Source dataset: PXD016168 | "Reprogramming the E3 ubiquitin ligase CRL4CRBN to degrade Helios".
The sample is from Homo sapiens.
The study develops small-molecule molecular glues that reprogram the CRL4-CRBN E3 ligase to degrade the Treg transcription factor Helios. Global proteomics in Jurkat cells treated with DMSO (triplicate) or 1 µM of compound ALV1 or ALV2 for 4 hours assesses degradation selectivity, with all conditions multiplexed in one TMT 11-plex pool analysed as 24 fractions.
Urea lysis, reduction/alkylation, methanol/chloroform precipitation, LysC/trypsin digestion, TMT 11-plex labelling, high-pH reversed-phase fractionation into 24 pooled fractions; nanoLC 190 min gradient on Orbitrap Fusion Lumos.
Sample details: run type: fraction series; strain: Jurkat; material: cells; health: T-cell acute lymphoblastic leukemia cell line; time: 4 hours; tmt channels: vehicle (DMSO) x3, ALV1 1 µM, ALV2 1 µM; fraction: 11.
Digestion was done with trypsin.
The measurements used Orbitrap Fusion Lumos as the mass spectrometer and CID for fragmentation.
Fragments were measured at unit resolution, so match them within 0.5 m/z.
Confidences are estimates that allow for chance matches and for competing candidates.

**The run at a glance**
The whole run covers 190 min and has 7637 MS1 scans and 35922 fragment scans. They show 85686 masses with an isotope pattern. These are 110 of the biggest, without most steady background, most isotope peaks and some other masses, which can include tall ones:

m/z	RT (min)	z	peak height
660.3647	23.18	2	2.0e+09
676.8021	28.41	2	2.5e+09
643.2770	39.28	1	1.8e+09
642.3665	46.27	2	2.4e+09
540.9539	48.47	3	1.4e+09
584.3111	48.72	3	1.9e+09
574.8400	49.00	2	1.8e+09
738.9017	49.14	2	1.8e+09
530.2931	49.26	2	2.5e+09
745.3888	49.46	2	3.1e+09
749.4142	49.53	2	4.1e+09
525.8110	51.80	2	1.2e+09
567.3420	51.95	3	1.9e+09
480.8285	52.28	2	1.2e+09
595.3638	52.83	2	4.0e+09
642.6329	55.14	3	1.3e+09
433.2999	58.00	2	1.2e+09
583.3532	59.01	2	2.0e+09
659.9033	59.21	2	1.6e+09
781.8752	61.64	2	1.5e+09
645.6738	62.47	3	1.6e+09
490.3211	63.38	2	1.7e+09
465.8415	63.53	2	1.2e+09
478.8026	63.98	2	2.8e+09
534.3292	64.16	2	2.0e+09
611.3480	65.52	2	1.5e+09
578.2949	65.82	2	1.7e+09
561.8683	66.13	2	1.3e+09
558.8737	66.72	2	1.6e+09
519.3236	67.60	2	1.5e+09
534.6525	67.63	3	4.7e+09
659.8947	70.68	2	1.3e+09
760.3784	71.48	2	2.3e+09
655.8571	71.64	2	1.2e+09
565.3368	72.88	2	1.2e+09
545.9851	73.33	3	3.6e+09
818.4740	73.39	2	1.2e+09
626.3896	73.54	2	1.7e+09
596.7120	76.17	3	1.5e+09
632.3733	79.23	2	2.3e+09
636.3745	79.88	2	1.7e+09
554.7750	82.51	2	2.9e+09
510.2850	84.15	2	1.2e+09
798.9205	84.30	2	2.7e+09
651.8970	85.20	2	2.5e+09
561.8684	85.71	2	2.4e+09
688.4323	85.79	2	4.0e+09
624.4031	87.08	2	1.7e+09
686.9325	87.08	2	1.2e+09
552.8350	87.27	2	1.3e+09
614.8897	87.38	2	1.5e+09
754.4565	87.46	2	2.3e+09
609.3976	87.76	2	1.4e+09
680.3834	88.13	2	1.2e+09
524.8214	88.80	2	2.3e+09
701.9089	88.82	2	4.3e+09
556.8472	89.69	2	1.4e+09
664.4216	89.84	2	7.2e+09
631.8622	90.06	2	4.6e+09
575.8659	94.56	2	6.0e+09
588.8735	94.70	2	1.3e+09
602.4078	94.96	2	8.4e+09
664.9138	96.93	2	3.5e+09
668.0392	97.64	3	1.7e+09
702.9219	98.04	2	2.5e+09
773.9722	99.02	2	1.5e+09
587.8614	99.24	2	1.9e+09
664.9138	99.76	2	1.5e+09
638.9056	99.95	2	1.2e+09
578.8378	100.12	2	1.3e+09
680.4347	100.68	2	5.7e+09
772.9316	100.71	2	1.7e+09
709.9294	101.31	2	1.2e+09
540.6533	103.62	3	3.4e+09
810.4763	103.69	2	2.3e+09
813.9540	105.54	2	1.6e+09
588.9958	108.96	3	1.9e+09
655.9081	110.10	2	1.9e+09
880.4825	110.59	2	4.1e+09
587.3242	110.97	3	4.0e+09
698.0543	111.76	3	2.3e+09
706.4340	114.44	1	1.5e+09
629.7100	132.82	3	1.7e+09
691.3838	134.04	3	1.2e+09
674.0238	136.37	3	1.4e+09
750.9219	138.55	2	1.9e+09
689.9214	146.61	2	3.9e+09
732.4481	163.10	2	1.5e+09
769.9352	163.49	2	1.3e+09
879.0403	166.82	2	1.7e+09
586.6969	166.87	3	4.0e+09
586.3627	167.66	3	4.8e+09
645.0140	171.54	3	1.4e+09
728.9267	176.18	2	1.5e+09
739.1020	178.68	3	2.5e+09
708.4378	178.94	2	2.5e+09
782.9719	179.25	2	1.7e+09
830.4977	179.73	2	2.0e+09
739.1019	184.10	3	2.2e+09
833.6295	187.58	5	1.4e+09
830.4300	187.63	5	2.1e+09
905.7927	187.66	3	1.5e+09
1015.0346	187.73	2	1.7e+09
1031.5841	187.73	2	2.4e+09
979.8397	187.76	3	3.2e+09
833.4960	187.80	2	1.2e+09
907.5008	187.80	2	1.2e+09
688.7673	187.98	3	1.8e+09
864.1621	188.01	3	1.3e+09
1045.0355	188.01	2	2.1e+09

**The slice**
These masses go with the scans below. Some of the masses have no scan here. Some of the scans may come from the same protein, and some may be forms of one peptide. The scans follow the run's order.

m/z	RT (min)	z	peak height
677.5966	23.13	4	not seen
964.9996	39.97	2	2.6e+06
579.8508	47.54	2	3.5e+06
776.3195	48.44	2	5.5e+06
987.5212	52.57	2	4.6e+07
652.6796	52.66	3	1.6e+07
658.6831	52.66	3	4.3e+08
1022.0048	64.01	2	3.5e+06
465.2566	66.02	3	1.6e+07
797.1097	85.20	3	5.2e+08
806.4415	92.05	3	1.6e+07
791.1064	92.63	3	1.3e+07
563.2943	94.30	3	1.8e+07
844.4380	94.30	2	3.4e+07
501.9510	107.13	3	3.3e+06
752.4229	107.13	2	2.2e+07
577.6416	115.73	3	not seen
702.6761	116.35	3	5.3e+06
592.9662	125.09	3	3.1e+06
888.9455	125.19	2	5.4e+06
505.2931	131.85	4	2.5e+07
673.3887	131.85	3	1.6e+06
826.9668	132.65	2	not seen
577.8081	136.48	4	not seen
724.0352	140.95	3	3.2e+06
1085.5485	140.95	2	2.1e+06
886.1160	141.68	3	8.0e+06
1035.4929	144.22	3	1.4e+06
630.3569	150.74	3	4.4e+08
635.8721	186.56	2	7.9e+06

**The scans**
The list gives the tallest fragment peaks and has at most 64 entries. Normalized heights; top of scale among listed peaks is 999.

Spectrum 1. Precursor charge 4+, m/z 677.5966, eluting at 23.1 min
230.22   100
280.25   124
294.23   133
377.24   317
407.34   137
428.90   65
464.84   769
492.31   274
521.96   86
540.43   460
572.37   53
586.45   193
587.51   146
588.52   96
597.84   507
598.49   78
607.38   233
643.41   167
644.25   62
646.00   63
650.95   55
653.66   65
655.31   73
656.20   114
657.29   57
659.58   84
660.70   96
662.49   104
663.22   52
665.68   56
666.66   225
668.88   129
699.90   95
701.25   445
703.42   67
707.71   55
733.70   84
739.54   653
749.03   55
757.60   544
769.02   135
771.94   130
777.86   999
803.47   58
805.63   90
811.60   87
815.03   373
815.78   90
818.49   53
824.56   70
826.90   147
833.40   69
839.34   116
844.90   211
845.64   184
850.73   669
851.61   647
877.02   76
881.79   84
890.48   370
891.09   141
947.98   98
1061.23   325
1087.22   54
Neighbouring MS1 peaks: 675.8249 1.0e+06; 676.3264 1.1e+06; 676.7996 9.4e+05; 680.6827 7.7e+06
Explained peaks: b1^2 at 294.23, y3 at 377.24, b3^2 at 407.34, b4^2 at 464.84, y4 at 492.31, b5^2 at 521.96, y7^2 at 540.43, b6^2 at 586.45, y8^2 at 597.84, y5 at 607.38, b7^2 at 643.41, y9^2 at 655.31, b2-H2O at 666.66, b8^2 at 699.90, b12^3 at 701.25, b13^3 at 739.54, b9^2 at 757.60, y11^2 at 769.02, b14^3 at 777.86, b15^3 at 811.60, b10^2 at 815.03, y12-H2O^2 at 824.56, y12^2 at 833.40, y13^2 at 890.48, y14^2 at 947.98, y16^2 at 1061.23
ID: [TMT6plex]-K[TMT6plex]PEDNENLDDK[TMT6plex]DDDTTR (high)
Protein: AT-rich interactive domain-containing protein 4B (ARID4B, Q4LE39)

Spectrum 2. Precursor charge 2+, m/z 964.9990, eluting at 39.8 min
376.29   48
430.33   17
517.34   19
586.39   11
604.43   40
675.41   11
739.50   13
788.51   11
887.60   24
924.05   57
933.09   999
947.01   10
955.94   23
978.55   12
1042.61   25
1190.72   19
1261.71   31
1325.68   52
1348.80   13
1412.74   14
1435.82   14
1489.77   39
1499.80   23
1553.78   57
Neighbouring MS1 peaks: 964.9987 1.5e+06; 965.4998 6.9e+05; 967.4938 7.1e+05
Explained peaks: y1 at 376.29, b2 at 430.33, b4-H2O at 586.39, b4 at 604.43, y4 at 739.50, b6 at 788.51, b7 at 887.60, precursor-H2O^2 at 955.94, y7 at 1042.61, b10 at 1190.72, y10 at 1325.68, y12 at 1499.80, b13 at 1553.78
ID: [TMT6plex]-SISSPSVSSETM[Oxidation]DK[TMT6plex] (high)
Protein: E3 SUMO-protein ligase RanBP2 (RANBP2, P49792)

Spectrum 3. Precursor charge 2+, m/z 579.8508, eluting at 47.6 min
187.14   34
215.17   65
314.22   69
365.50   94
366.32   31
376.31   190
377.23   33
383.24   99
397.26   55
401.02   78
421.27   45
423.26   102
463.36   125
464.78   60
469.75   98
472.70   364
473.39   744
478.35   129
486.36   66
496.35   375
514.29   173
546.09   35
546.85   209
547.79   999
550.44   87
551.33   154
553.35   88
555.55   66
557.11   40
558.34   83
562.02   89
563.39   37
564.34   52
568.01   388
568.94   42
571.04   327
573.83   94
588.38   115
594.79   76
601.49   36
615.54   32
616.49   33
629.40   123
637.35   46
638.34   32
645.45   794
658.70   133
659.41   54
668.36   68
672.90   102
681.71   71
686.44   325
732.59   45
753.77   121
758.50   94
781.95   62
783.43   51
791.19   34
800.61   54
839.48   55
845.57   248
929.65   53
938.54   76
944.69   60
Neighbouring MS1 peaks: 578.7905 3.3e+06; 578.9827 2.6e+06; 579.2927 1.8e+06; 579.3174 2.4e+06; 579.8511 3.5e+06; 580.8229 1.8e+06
Explained peaks: a2 at 187.14, b2 at 215.17, b3 at 314.22, y1 at 376.31, y1 iso1 at 377.23, b4-H2O at 383.24, y6^2 at 423.26, y7^2 at 472.70, y2 at 473.39, a5 at 486.36, b5-H2O at 496.35, b5 at 514.29, b6-H2O at 553.35, precursor-H2O^2 at 571.04, y3 at 588.38, y4 at 645.45, b7-H2O at 668.36, b7 at 686.44, y5 at 758.50, b8 at 783.43, y6 at 845.57, y7 at 944.69
ID: TIVSIGDPK[TMT6plex] (high)
Protein: Serine/threonine-protein kinase PAK 2 (PAK2, Q13177)

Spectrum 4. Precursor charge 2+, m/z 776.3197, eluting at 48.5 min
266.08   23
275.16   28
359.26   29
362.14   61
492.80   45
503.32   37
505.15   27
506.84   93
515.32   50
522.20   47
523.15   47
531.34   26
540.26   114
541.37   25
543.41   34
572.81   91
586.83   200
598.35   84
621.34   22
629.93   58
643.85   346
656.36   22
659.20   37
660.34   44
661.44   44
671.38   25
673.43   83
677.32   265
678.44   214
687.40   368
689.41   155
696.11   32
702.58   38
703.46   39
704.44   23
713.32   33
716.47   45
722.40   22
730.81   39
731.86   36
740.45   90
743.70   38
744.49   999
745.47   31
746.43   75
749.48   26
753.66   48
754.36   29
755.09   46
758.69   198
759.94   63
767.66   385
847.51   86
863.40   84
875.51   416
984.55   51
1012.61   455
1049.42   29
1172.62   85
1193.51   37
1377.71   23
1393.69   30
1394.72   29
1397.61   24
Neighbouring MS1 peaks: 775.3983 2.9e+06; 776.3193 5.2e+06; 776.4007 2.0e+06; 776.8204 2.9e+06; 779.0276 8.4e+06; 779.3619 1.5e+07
Explained peaks: y2 at 266.08, b1 at 359.26, y3-H2O at 362.14, b3 at 503.32, b6^2 at 506.84, y4-H2O at 522.20, y4 at 540.26, y4 iso1 at 541.37, b7^2 at 586.83, b8^2 at 643.85, y5-H2O at 659.20, y5-NH3 at 660.34, a4 at 661.44, b4-H2O at 671.38, y5 at 677.32, b9^2 at 687.40, b4 at 689.41, precursor-H2O^2 at 767.66, a5 at 847.51, y6 at 863.40, b5 at 875.51, a6 at 984.55, b6 at 1012.61, y7 at 1049.42, b7 at 1172.62, y9 at 1193.51
ID: [TMT6plex]-EGSWWHC[Carbamidomethyl]NSC[Carbamidomethyl] (high)
Protein: E3 SUMO-protein ligase RanBP2 (RANBP2, P49792)

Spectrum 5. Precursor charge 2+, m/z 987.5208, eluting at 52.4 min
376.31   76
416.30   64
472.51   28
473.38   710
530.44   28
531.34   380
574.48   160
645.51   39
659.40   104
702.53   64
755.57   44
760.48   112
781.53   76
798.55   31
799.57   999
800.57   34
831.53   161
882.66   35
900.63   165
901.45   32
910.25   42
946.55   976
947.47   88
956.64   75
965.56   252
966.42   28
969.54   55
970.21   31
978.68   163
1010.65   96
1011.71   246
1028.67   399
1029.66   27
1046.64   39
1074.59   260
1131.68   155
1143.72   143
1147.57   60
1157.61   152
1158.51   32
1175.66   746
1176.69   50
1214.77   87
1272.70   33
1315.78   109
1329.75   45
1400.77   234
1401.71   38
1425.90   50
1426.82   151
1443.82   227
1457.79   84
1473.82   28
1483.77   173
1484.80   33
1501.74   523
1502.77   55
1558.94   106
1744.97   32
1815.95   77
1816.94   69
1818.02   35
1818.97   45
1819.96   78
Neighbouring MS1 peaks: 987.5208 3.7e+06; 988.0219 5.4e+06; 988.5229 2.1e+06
Explained peaks: y1 at 376.31, b1 at 416.30, y2 at 473.38, b2 at 531.34, y3 at 574.48, y4 at 645.51, b3 at 659.40, y5 at 702.53, b4 at 760.48, y6-H2O at 781.53, y6 at 799.57, y6 iso1 at 800.57, b5 at 831.53, y7-H2O at 882.66, y7 at 900.63, y7 iso1 at 901.45, b6 at 946.55, b6 iso1 at 947.47, precursor-H2O^2 at 978.68, y8-H2O at 1010.65, y8-NH3 at 1011.71, y8 at 1028.67, y8 iso1 at 1029.66, a7 at 1046.64, b7 at 1074.59, y9 at 1143.72, a8 at 1147.57, b8-H2O at 1157.61, b8-H2O iso1 at 1158.51, b8 at 1175.66, b8 iso1 at 1176.69, y10 at 1214.77, b9 at 1272.70, y11 at 1315.78, b10 at 1329.75, b11 at 1400.77, b11 iso1 at 1401.71, y12-H2O at 1425.90, y12-NH3 at 1426.82, y12 at 1443.82, a12 at 1473.82, b12-H2O at 1483.77, b12 at 1501.74, b12 iso1 at 1502.77, y13 at 1558.94
ID: [TMT6plex]-WDQTADQTPGATPK[TMT6plex] (high)
Protein: Splicing factor 3B subunit 1 (SF3B1, O75533)

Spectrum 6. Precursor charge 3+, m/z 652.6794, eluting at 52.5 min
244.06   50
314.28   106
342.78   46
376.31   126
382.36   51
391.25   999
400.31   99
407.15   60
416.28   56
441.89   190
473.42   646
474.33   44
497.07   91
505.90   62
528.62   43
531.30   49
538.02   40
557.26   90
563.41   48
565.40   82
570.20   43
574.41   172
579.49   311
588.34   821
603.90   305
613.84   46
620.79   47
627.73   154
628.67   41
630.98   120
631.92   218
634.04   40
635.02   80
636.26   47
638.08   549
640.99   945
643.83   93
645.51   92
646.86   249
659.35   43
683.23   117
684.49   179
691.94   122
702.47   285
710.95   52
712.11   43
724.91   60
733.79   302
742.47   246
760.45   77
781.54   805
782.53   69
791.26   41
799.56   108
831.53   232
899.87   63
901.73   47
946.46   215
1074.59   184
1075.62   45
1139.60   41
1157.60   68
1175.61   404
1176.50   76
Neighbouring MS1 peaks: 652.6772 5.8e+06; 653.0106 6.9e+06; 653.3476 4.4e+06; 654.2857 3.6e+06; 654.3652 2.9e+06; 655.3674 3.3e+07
Explained peaks: -
ID: not identified

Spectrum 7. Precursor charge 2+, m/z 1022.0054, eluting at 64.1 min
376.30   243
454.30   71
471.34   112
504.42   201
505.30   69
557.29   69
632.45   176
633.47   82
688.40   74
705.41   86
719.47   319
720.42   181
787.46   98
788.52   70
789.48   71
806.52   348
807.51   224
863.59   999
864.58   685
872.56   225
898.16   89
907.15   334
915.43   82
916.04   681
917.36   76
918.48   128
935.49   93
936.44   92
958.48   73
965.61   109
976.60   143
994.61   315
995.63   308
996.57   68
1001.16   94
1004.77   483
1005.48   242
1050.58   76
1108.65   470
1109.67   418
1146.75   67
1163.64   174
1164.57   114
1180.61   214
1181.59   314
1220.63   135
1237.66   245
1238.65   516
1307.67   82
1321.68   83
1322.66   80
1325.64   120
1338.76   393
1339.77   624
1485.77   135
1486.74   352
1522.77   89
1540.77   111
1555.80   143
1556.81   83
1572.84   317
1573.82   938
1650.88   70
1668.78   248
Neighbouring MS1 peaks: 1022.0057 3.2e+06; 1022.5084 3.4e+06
Explained peaks: y1 at 376.30, b5-NH3 at 454.30, b5 at 471.34, y2 at 504.42, y2 iso1 at 505.30, y3 at 632.45, y3 iso1 at 633.47, b7-NH3 at 688.40, b7 at 705.41, y4 at 719.47, y4 iso1 at 720.42, y5 or b8 at 806.52, y6 at 863.59, y6 iso1 at 864.58, y15^2 at 915.43, b9-NH3 at 918.48, b9 at 935.49, y7-H2O at 976.60, y7 at 994.61, y8 at 1108.65, y8 iso1 at 1109.67, b11-NH3 at 1163.64, b11-NH3 iso1 at 1164.57, b11 at 1180.61, b12-NH3 or y9-NH3 at 1220.63, y9 or b12 at 1237.66, b13-NH3 at 1307.67, y10-NH3 at 1321.68, y10-NH3 iso1 at 1322.66, y10 at 1338.76, y11 at 1485.77, b15-NH3 at 1522.77, y12-NH3 at 1555.80, y12-NH3 iso1 at 1556.81, y12 at 1572.84, b16-NH3 at 1650.88
ID: NVSGISFTENMGSSQQK[TMT6plex] (high)
Protein: E3 SUMO-protein ligase RanBP2 (RANBP2, P49792)

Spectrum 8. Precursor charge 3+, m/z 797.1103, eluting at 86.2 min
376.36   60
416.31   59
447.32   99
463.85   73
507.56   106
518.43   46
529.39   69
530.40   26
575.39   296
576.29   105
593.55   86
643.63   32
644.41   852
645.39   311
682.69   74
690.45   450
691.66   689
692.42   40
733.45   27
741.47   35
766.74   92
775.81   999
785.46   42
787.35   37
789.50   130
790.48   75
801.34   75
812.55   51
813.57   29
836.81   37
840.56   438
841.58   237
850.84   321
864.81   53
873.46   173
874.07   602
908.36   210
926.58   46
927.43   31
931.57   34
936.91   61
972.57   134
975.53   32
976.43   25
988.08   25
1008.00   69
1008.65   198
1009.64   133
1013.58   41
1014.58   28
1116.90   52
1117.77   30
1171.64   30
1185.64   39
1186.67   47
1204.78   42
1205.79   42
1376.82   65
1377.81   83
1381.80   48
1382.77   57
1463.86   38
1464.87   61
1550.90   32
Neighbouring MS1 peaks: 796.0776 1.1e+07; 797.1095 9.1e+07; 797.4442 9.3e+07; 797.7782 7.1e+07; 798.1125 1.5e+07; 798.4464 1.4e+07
Explained peaks: y1 at 376.36, b2 at 416.31, y2 at 447.32, y7^2 at 463.85, y8^2 at 507.56, y3 at 518.43, b3 at 529.39, b3 iso1 at 530.40, y4 at 575.39, y4 iso1 at 576.29, y10^2 at 593.55, b4 at 644.41, b4 iso1 at 645.39, y5 at 690.45, y12^2 at 691.66, b5 at 741.47, y14-H2O^2 or y14-NH3^2 at 766.74, y14^2 at 775.81, y6 at 789.50, y6 iso1 at 790.48, a6 at 812.55, b6 at 840.56, b6 iso1 at 841.58, b15^2 at 850.84, y16^2 at 873.46, b16^2 at 908.36, y7 at 926.58, y7 iso1 at 927.43, b8 at 1008.65, b8 iso1 at 1009.64, y8 at 1013.58, y8 iso1 at 1014.58, y10 at 1185.64, b10 at 1204.78, b12 at 1376.82, y12 at 1381.80, b13 at 1463.86
ID: [TMT6plex]-SVIDPVPAPVGDSHVDGAAK[TMT6plex] (high)
Protein: Serine/threonine-protein kinase PAK 2 (PAK2, Q13177)

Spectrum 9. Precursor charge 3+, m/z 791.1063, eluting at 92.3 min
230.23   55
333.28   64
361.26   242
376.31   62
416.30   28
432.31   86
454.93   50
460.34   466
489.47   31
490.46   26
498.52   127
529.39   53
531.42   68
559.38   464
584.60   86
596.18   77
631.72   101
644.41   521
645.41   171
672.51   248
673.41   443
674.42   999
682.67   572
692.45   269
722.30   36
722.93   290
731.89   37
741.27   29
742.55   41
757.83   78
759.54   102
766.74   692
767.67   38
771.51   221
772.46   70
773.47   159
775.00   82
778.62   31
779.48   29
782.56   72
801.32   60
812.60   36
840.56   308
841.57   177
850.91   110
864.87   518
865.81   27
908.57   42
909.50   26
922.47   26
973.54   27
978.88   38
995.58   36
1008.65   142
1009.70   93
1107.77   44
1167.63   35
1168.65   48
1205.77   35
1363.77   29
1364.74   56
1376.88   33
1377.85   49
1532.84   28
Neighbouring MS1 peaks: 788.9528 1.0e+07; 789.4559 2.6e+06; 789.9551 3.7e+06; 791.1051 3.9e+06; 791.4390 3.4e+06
Compared with scan 8, this peptide measures about 18.01 Da lighter. The peaks in common include scan 8's b2, b3, b4, b6, b8, b12, b15^2 and y1. Shifted by that mass, divided by the ion's charge: scan 8's y5 to 672.51, y6 to 771.51, y7 to 908.57, y7^2 to 454.93, y8 to 995.58.
Explained peaks: y1 at 376.31, b2 at 416.30, y7^2 at 454.93, y8^2 at 498.52, b3 at 529.39, y10^2 at 584.60, b11^2 at 631.72, b4 at 644.41, b4 iso1 at 645.41, y5 at 672.51, y12-H2O^2 at 673.41, y12^2 at 682.67, y14^2 at 766.74, y6 at 771.51, y6 iso1 at 772.46, a6 at 812.60, b6 at 840.56, b6 iso1 at 841.57, b15^2 at 850.91, y16^2 at 864.87, y7 at 908.57, y7 iso1 at 909.50, y8 at 995.58, b8 at 1008.65, b8 iso1 at 1009.70, y10 at 1167.63, y12 at 1363.77, b12 at 1376.88
ID: [TMT6plex]-SVIDPVPAPVGDSHVD[Dehydrated]GAAK[TMT6plex] (medium)
Protein: Serine/threonine-protein kinase PAK 2 (PAK2, Q13177), if the peptide is right

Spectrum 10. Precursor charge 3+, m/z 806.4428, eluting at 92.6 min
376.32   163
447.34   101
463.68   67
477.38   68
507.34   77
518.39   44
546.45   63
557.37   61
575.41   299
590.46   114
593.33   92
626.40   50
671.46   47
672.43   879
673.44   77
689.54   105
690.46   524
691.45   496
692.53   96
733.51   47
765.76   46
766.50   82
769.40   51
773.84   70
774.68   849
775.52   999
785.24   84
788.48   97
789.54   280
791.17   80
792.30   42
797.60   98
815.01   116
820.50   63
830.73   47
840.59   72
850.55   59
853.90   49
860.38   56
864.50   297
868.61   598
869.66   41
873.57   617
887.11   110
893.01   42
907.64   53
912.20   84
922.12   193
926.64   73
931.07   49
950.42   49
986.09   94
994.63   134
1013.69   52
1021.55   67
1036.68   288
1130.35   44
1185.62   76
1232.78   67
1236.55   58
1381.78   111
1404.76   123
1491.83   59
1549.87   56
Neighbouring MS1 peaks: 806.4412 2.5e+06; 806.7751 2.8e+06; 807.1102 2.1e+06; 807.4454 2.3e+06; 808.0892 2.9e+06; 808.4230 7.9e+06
Against scan 8, this peptide measures about 28.00 Da heavier. Shared peaks include scan 8's y7, y8, y8^2, y10, y10^2, y12, y14^2 and y16^2. Moved by the same mass: scan 8's b4 to 672.43, b5 to 769.40, b6 to 868.61, b8 to 1036.68, b10 to 1232.78.
Explained peaks: y1 at 376.32, y2 at 447.34, y8^2 at 507.34, y3 at 518.39, y4 at 575.41, y10^2 at 593.33, b4 at 672.43, y5 at 690.46, y14-H2O^2 at 766.50, b5 at 769.40, y14^2 at 775.52, y6 at 789.54, b14^2 at 815.01, a6 at 840.59, b6-H2O at 850.55, b15^2 or y16-H2O^2 at 864.50, b6 at 868.61, b6 iso1 at 869.66, y16^2 at 873.57, b16^2 or y17-H2O^2 at 922.12, y7 at 926.64, y17^2 at 931.07, b18^2 at 986.09, y8 at 1013.69, b19^2 at 1021.55, b8 at 1036.68, y10 at 1185.62, b10 at 1232.78, y12 at 1381.78, b12 at 1404.76, b13 at 1491.83, y14 at 1549.87
ID: [TMT6plex]-S[Formyl]VIDPVPAPVGDSHVDGAAK[TMT6plex] (fairly high)
Protein: Serine/threonine-protein kinase PAK 2 (PAK2, Q13177)

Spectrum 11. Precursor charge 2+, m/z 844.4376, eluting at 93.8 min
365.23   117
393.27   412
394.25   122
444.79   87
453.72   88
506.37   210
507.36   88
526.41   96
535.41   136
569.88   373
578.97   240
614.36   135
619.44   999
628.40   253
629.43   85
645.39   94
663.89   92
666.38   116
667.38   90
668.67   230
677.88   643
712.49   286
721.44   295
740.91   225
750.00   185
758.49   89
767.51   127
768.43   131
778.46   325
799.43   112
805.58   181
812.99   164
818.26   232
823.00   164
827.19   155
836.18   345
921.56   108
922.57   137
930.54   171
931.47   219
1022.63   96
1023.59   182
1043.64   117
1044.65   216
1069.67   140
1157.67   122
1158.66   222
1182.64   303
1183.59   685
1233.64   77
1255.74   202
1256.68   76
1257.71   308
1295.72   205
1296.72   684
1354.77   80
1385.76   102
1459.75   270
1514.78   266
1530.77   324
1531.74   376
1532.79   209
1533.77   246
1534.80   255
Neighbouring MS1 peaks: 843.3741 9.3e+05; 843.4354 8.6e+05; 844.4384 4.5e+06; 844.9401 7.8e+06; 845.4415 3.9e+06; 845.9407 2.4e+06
Explained peaks: a1 at 365.23, b1 at 393.27, b1 iso1 at 394.25, b2 at 506.37, b2 iso1 at 507.36, y5-NH3 at 628.40, y5-NH3 iso1 at 629.43, y5 at 645.39, b3 at 666.38, y6 at 758.49, b4 at 767.51, y7 at 921.56, b5 at 930.54, y8 at 1022.63, b6 at 1043.64, b7 at 1157.67, y9 at 1182.64, y10 at 1295.72
ID: [TMT6plex]-YIC[Carbamidomethyl]TYINVQER (high)
Protein: E3 SUMO-protein ligase RanBP2 (RANBP2, P49792) (or a close relative)

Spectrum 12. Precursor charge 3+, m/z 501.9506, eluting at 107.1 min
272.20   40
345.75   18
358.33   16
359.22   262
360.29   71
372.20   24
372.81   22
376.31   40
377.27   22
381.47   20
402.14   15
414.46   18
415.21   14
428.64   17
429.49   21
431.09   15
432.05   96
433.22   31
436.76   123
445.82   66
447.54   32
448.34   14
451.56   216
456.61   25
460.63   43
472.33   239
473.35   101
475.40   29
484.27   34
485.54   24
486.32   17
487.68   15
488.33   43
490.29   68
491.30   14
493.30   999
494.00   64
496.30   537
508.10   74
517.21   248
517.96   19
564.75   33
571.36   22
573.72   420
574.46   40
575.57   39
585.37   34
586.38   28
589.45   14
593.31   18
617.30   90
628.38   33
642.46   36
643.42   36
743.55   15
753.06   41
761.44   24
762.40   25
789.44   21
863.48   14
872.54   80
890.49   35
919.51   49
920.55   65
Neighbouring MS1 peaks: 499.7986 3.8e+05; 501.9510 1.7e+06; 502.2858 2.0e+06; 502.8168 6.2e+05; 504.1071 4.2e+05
Explained peaks: y2 at 272.20, y3 at 359.22, y3 iso1 at 360.29, b6^2 at 432.05, b7-H2O^2 at 451.56, y4 at 472.33, y4 iso1 at 473.35, b2-H2O at 488.33, precursor-H2O^3 at 496.30, b8^2 at 517.21, b9^2 at 573.72, y5 at 585.37, b10^2 at 617.30, y6 at 642.46, b5 at 761.44, b7 at 919.51
ID: [TMT6plex]-FESPATGILSPR (high)
Protein: E3 SUMO-protein ligase RanBP2 (RANBP2, P49792)

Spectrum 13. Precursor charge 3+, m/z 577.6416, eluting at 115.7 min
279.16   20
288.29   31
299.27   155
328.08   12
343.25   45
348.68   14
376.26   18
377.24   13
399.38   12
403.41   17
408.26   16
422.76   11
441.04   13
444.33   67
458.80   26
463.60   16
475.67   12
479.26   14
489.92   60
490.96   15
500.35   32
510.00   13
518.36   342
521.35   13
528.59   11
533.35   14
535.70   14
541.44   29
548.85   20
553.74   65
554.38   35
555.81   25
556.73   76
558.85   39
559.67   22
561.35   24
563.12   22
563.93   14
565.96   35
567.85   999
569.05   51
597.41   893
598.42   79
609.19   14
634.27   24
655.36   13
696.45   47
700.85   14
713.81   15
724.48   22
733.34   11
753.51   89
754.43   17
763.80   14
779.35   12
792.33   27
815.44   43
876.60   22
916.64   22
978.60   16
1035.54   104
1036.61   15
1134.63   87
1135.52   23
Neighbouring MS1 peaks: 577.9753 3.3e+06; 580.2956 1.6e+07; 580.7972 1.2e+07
Explained peaks: y2 at 288.29, y5^2 at 299.27, b1 at 343.25, y8^2 at 458.80, b7^2 at 489.92, y4 at 500.35, b8^2 at 518.36, b3 at 541.44, y5 at 597.41, y6 at 696.45, y7 at 753.51, y7 iso1 at 754.43, b6 at 815.44, y8 at 916.64, b8 at 1035.54, b8 iso1 at 1036.61, b9 at 1134.63, b9 iso1 at 1135.52
ID: [TMT6plex]-LPTGGC[Carbamidomethyl]YGVPPDLR (high)
Protein: Integrin alpha-4 (ITGA4, P13612)

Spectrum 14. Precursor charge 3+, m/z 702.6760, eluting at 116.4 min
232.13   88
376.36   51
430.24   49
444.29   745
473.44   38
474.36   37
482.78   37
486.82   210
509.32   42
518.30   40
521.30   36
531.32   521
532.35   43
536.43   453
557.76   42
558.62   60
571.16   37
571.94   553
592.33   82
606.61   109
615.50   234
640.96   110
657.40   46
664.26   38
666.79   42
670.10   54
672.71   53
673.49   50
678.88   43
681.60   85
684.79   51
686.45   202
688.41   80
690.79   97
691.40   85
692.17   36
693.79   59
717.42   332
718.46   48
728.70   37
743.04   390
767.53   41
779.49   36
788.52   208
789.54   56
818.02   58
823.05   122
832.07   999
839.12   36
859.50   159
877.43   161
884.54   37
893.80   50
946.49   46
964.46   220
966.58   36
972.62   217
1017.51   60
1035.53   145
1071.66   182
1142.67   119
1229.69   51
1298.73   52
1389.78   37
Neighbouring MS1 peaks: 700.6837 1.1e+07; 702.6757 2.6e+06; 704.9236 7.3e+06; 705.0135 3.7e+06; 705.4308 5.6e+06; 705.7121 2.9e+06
Explained peaks: y2 at 232.13, y4 at 444.29, y8^2 at 482.78, b8^2 at 486.82, y9-H2O^2 at 509.32, y9^2 at 518.30, y5 at 531.32, y5 iso1 at 532.35, b9^2 at 536.43, b10^2 at 571.94, b11-H2O^2 at 606.61, b11^2 or y11-H2O^2 at 615.50, b12-H2O^2 at 686.45, y13^2 at 688.41, y6 at 717.42, y6 iso1 at 718.46, b13-H2O^2 at 779.49, b13^2 at 788.52, b14-H2O^2 at 823.05, b14^2 at 832.07, b7 at 859.50, y7 at 877.43, y8-H2O at 946.49, y8 at 964.46, b17^2 at 966.58, b8 at 972.62, y9-H2O at 1017.51, y9 at 1035.53, b9 at 1071.66, b10 at 1142.67, b11 at 1229.69, b12 at 1389.78
ID: [TMT6plex]-IDEGSAGLVASC[Carbamidomethyl]WSPDGR (high)
Protein: WD repeat-containing protein WRAP73 (WRAP73, Q9P2S5)

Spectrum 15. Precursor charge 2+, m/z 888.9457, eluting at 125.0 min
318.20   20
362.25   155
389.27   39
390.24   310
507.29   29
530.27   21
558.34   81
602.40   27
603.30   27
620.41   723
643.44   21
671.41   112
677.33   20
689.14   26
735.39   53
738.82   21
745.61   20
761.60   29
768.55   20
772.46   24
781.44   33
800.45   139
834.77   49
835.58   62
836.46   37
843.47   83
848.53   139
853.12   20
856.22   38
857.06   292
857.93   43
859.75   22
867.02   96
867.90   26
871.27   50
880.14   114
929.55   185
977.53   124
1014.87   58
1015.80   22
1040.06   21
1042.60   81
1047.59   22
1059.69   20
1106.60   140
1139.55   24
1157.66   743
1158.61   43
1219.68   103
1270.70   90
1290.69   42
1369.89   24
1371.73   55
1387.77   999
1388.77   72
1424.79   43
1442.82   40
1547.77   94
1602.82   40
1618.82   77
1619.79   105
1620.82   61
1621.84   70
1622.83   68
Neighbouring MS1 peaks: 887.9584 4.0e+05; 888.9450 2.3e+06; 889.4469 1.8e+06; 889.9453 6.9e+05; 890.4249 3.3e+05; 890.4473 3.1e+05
Explained peaks: y2-NH3 at 318.20, a1 at 362.25, y3-NH3 at 389.27, b1 at 390.24, y4 at 507.29, a3 at 530.27, b3 at 558.34, y5-H2O at 602.40, y5-NH3 at 603.30, y5 at 620.41, a4 at 643.44, b4 at 671.41, y6 at 735.39, a5 at 772.46, b5 at 800.45, y7 at 848.53, precursor-H2O^2 at 880.14, b6 at 929.55, y8 at 977.53, b7 at 1042.60, y9 at 1106.60, b8-H2O at 1139.55, b8 at 1157.66, b8 iso1 at 1158.61, y10 at 1219.68, b9 at 1270.70, y11 at 1290.69, y12-H2O at 1369.89, b10 at 1371.73, y12 at 1387.77, y12 iso1 at 1388.77, b11-H2O at 1424.79, b11 at 1442.82, b12 at 1602.82
ID: [TMT6plex]-C[Carbamidomethyl]PALEELDLTAC[Carbamidomethyl]R (high)
Protein: F-box/LRR-repeat protein 15 (FBXL15, Q9H469)

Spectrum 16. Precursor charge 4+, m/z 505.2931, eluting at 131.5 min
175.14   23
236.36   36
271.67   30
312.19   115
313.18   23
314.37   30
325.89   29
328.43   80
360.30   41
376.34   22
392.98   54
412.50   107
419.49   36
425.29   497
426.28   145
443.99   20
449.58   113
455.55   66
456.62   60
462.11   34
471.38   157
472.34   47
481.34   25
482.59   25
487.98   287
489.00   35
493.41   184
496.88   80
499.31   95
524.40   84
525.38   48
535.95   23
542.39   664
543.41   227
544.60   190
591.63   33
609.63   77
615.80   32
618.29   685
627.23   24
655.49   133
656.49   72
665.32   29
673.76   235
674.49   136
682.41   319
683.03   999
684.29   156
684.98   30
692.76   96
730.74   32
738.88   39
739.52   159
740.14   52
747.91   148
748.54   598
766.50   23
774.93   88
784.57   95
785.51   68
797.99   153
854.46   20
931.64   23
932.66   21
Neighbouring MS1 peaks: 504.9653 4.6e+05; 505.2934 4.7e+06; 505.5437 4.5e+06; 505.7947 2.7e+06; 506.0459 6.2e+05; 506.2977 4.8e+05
Explained peaks: y1 at 175.14, y2 at 312.19, b4^2 at 328.43, y10^3 at 412.50, y7^2 at 419.49, y3 at 425.29, y3 iso1 at 426.28, b2 at 471.38, b2 iso1 at 472.34, y8^2 at 487.98, y4 at 524.40, b3 at 542.39, b3 iso1 at 543.41, b8^2 at 591.63, y10^2 at 618.29, b4 at 655.49, b4 iso1 at 656.49, y11^2 at 682.41, b10^2 at 684.29, b11^2 at 747.91, b5 at 784.57, b6 at 931.64
ID: [TMT6plex]-LQALEFLHANQVIHR (high)
Protein: Serine/threonine-protein kinase PAK 2 (PAK2, Q13177)

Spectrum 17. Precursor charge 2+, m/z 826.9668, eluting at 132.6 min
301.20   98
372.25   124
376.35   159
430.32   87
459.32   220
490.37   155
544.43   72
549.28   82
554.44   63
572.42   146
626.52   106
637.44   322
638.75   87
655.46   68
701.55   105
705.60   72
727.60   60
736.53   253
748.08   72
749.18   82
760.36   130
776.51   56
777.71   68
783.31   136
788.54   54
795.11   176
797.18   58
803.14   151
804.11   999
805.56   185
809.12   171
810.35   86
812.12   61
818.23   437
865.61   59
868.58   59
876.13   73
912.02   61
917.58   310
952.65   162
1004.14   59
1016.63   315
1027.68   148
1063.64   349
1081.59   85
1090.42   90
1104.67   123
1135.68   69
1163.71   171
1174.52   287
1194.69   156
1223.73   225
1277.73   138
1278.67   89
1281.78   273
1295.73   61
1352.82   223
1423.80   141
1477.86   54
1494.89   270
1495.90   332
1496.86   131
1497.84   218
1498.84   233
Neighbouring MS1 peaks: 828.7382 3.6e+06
Explained peaks: b1 at 301.20, b2 at 372.25, y1 at 376.35, b3 at 459.32, y2 at 490.37, a4 at 544.43, b4-H2O at 554.44, b4 at 572.42, y3 at 637.44, b5 at 701.55, y4 at 736.53, b6 at 788.54, precursor-H2O^2 at 818.23, y5 at 865.61, b7 at 917.58, y6 at 952.65, b8 at 1016.63, y7-H2O at 1063.64, y7 at 1081.59, a9 at 1135.68, b9 at 1163.71, y8 at 1194.69, b10 at 1277.73, b10 iso1 at 1278.67, y9 at 1281.78, y10 at 1352.82
ID: [TMT6plex]-AASIT[Formyl]SEVFNK[TMT6plex] (fairly high) or [TMT6plex]-AASITS[Formyl]EVFNK[TMT6plex] (very low)
Protein: FACT complex subunit SPT16 (SUPT16H, Q9Y5B9)

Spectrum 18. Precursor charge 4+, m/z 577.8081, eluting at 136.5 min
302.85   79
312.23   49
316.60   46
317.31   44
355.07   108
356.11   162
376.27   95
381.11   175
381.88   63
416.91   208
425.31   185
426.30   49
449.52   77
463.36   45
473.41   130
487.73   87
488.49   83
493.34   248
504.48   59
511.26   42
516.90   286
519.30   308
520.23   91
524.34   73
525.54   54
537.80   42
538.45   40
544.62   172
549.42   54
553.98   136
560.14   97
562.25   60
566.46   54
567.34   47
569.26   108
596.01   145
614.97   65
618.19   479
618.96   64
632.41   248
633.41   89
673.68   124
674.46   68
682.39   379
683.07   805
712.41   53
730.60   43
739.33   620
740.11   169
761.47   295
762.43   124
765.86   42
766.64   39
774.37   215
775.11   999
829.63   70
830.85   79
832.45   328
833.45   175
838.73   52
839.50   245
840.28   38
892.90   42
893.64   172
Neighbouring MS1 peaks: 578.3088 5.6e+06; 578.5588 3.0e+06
Compared with scan 16, this peptide measures about 290.06 Da heavier. Recurring here: scan 16's y2, y3, y4, y8^2, y10^2 and y11^2. Moved by the same mass: that scan's b2 to 761.47 (b4 here), b3 to 832.45 (b5 here).
Explained peaks: y2 at 312.23, y3 at 425.31, y3 iso1 at 426.30, y8^2 at 487.73, y13^3 at 516.90, b2 at 519.30, b2 iso1 at 520.23, y4 at 524.34, y9^2 at 544.62, y10^2 at 618.19, b3 at 632.41, b3 iso1 at 633.41, y11^2 at 682.39, y12^2 at 739.33, b4 at 761.47, b4 iso1 at 762.43, y13^2 at 774.37, b5 at 832.45, b5 iso1 at 833.45
ID: [TMT6plex]-EC[Carbamidomethyl]LQ[Deamidated]ALEFLHANQVIHR (high)
Protein: Serine/threonine-protein kinase PAK 2 (PAK2, Q13177)

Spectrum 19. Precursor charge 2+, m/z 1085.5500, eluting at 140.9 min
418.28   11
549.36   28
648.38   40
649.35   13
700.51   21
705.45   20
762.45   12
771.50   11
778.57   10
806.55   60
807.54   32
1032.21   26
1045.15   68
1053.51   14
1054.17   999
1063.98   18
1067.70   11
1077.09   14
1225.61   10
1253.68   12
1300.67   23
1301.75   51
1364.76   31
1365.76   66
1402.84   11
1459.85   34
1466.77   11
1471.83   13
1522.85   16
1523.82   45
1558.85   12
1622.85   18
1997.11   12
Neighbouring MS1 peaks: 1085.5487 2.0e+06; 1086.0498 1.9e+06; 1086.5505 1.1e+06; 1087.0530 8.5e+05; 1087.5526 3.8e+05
Explained peaks: b2 at 418.28, b3 at 549.36, b4 at 648.38, b4 iso1 at 649.35, y6 at 700.51, b5 at 705.45, y7 at 771.50, b6 at 806.55, b6 iso1 at 807.54, y11 at 1364.76
ID: [TMT6plex]-STMVGTPYWM[Oxidation]APEVVTR (fairly high)
Protein: Serine/threonine-protein kinase PAK 2 (PAK2, Q13177) (or a close relative)

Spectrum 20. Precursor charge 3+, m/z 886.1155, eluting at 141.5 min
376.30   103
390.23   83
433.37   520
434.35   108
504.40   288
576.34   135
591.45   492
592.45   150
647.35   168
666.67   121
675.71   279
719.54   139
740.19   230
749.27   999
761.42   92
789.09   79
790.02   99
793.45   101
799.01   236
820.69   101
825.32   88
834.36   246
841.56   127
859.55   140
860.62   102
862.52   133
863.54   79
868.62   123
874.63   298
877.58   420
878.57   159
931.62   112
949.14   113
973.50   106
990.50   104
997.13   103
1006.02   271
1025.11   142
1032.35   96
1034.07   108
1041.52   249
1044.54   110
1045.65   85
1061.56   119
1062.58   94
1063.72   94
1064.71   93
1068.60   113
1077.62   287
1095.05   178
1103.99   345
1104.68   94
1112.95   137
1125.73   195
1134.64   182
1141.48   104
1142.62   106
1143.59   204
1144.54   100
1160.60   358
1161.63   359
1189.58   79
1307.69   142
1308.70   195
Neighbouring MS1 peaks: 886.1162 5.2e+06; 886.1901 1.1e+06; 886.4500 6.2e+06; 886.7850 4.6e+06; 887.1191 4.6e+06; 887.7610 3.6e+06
Explained peaks: y1 at 376.30, b3 at 390.23, y2 at 433.37, y2 iso1 at 434.35, y3 at 504.40, b4 at 576.34, y4 at 591.45, y4 iso1 at 592.45, b5 at 647.35, y12^2 at 675.71, y5 at 719.54, y13^2 at 749.27, b6 at 761.42, y7-H2O at 859.55, b7 at 862.52, b7 iso1 at 863.54, y7 at 877.58, y7 iso1 at 878.57, b9-NH3 at 973.50, b9 at 990.50, b10-NH3 at 1044.54, b10 at 1061.56, b10 iso1 at 1062.58, y9 at 1063.72, b11-H2O at 1142.62, b11-NH3 at 1143.59, b11-NH3 iso1 at 1144.54, b11 at 1160.60, b12 at 1307.69
ID: NFQWANTGAAVFGTQSVGTQSAGK[TMT6plex] (high)
Protein: E3 SUMO-protein ligase RanBP2 (RANBP2, P49792)

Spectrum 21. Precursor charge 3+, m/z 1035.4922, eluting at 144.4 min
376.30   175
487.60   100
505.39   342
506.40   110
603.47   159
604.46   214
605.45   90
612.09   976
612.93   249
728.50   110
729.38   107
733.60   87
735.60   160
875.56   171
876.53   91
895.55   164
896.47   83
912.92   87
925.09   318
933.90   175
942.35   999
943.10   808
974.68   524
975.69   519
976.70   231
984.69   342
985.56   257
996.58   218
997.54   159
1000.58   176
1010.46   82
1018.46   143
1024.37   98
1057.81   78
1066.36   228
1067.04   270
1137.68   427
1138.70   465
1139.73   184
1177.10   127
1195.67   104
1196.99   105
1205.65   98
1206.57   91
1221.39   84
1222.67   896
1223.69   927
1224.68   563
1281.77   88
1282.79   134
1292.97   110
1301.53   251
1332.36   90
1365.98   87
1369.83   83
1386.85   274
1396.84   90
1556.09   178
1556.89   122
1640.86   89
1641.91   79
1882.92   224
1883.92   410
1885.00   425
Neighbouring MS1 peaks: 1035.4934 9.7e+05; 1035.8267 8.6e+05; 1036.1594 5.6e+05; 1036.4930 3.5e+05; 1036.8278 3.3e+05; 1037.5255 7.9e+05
Explained peaks: y1 at 376.30, y2 at 505.39, y2 iso1 at 506.40, y3 at 604.46, y3 iso1 at 605.45, y8^2 at 612.09, b5 at 728.50, y10^2 at 733.60, y4 at 735.60, b6 at 875.56, b6 iso1 at 876.53, y5 at 895.55, y5 iso1 at 896.47, b15^2 at 942.35, b7 at 974.68, y15^2 at 984.69, y6 at 996.58, y6 iso1 at 997.54, y16-NH3^2 at 1057.81, y16^2 at 1066.36, b8 at 1137.68, y8-NH3 at 1205.65, y8-NH3 iso1 at 1206.57, y8 at 1222.67, y19-H2O^2 at 1223.69, b10 at 1281.77, b15 at 1882.92
ID: [TMT6plex]-VNPTSFVYGSNDENEPETC[Carbamidomethyl]MVEK[TMT6plex] (high)
Protein: Integrin alpha-4 (ITGA4, P13612)

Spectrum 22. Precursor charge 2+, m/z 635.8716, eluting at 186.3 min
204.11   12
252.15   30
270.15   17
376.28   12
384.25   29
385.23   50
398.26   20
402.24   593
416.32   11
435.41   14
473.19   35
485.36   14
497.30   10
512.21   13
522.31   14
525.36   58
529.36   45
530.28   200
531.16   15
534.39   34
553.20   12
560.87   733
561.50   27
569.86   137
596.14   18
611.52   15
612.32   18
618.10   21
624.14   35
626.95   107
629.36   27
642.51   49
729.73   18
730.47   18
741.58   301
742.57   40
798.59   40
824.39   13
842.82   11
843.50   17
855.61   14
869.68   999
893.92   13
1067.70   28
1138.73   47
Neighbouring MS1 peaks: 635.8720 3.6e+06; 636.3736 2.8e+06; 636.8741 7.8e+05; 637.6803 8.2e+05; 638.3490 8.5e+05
Explained peaks: y2 at 204.11, y4-H2O at 384.25, y4-NH3 at 385.23, y4 at 402.24, y5 at 473.19, b2 at 529.36, y6 at 530.28, y6 iso1 at 531.16, precursor-H2O^2 at 626.95, y7 at 629.36, b3 at 642.51, b4 at 741.58, b5 at 798.59, b6 at 869.68, b8 at 1067.70, b9 at 1138.73
ID: [TMT6plex]-WLLVGAPTAN (high)
Protein: Integrin alpha-4 (ITGA4, P13612)

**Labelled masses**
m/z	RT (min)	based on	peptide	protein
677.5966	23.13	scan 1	[TMT6plex]-K[TMT6plex]PEDNENLDDK[TMT6plex]DDDTTR	ARID4B
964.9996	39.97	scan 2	[TMT6plex]-SISSPSVSSETM[Oxidation]DK[TMT6plex]	RANBP2
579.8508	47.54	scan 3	TIVSIGDPK[TMT6plex]	PAK2
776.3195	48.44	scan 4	[TMT6plex]-EGSWWHC[Carbamidomethyl]NSC[Carbamidomethyl]	RANBP2
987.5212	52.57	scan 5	[TMT6plex]-WDQTADQTPGATPK[TMT6plex]	SF3B1
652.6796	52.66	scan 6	not assigned	-
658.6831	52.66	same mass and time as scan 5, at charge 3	[TMT6plex]-WDQTADQTPGATPK[TMT6plex]	SF3B1
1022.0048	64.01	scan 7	NVSGISFTENMGSSQQK[TMT6plex]	RANBP2
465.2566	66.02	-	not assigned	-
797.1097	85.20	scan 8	[TMT6plex]-SVIDPVPAPVGDSHVDGAAK[TMT6plex]	PAK2
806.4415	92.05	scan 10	[TMT6plex]-S[Formyl]VIDPVPAPVGDSHVDGAAK[TMT6plex]	PAK2
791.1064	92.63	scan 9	[TMT6plex]-SVIDPVPAPVGDSHVD[Dehydrated]GAAK[TMT6plex] (uncertain)	PAK2, if the peptide is right
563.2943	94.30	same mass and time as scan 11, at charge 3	[TMT6plex]-YIC[Carbamidomethyl]TYINVQER	RANBP2 (or a close relative)
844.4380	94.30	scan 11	[TMT6plex]-YIC[Carbamidomethyl]TYINVQER	RANBP2 (or a close relative)
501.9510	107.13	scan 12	[TMT6plex]-FESPATGILSPR	RANBP2
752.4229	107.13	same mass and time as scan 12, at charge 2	[TMT6plex]-FESPATGILSPR	RANBP2
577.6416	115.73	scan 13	[TMT6plex]-LPTGGC[Carbamidomethyl]YGVPPDLR	ITGA4
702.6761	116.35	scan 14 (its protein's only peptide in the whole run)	[TMT6plex]-IDEGSAGLVASC[Carbamidomethyl]WSPDGR	WRAP73 (rests on one peptide)
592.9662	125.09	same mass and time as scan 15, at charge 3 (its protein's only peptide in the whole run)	[TMT6plex]-C[Carbamidomethyl]PALEELDLTAC[Carbamidomethyl]R	FBXL15 (rests on one peptide)
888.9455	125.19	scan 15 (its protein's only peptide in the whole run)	[TMT6plex]-C[Carbamidomethyl]PALEELDLTAC[Carbamidomethyl]R	FBXL15 (rests on one peptide)
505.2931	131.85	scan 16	[TMT6plex]-LQALEFLHANQVIHR	PAK2
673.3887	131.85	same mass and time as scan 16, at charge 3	[TMT6plex]-LQALEFLHANQVIHR	PAK2
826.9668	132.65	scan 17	[TMT6plex]-AASIT[Formyl]SEVFNK[TMT6plex] (site uncertain)	SUPT16H
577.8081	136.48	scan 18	[TMT6plex]-EC[Carbamidomethyl]LQ[Deamidated]ALEFLHANQVIHR	PAK2
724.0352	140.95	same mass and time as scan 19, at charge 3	[TMT6plex]-STMVGTPYWM[Oxidation]APEVVTR	PAK2 (or a close relative)
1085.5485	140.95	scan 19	[TMT6plex]-STMVGTPYWM[Oxidation]APEVVTR	PAK2 (or a close relative)
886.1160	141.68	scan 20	NFQWANTGAAVFGTQSVGTQSAGK[TMT6plex]	RANBP2
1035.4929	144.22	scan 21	[TMT6plex]-VNPTSFVYGSNDENEPETC[Carbamidomethyl]MVEK[TMT6plex]	ITGA4
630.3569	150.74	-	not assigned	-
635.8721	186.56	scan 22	[TMT6plex]-WLLVGAPTAN	ITGA4

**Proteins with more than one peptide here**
- Scans 2, 4, 7, 11, 12 and 20: 6 peptides of E3 SUMO-protein ligase RanBP2 (RANBP2, P49792). These scans cover residues 48-58, 946-957, 1105-1121, 1352-1361, 2802-2815 and 2869-2892 of its 3224 residues. 1 of the peptides could also come from a close relative.
- Scans 3, 8, 10, 16, 18 and 19: 5 peptides of Serine/threonine-protein kinase PAK 2 (PAK2, Q13177). These scans cover residues 197-216, 238-246, 351-367 and 401-417 of its 524 residues. 1 of the peptides could also come from a close relative. Scan 9 may belong here too.
- Scans 13, 21 and 22: 3 peptides of Integrin alpha-4 (ITGA4, P13612). These scans cover residues 66-75, 160-173 and 782-804 of its 1032 residues.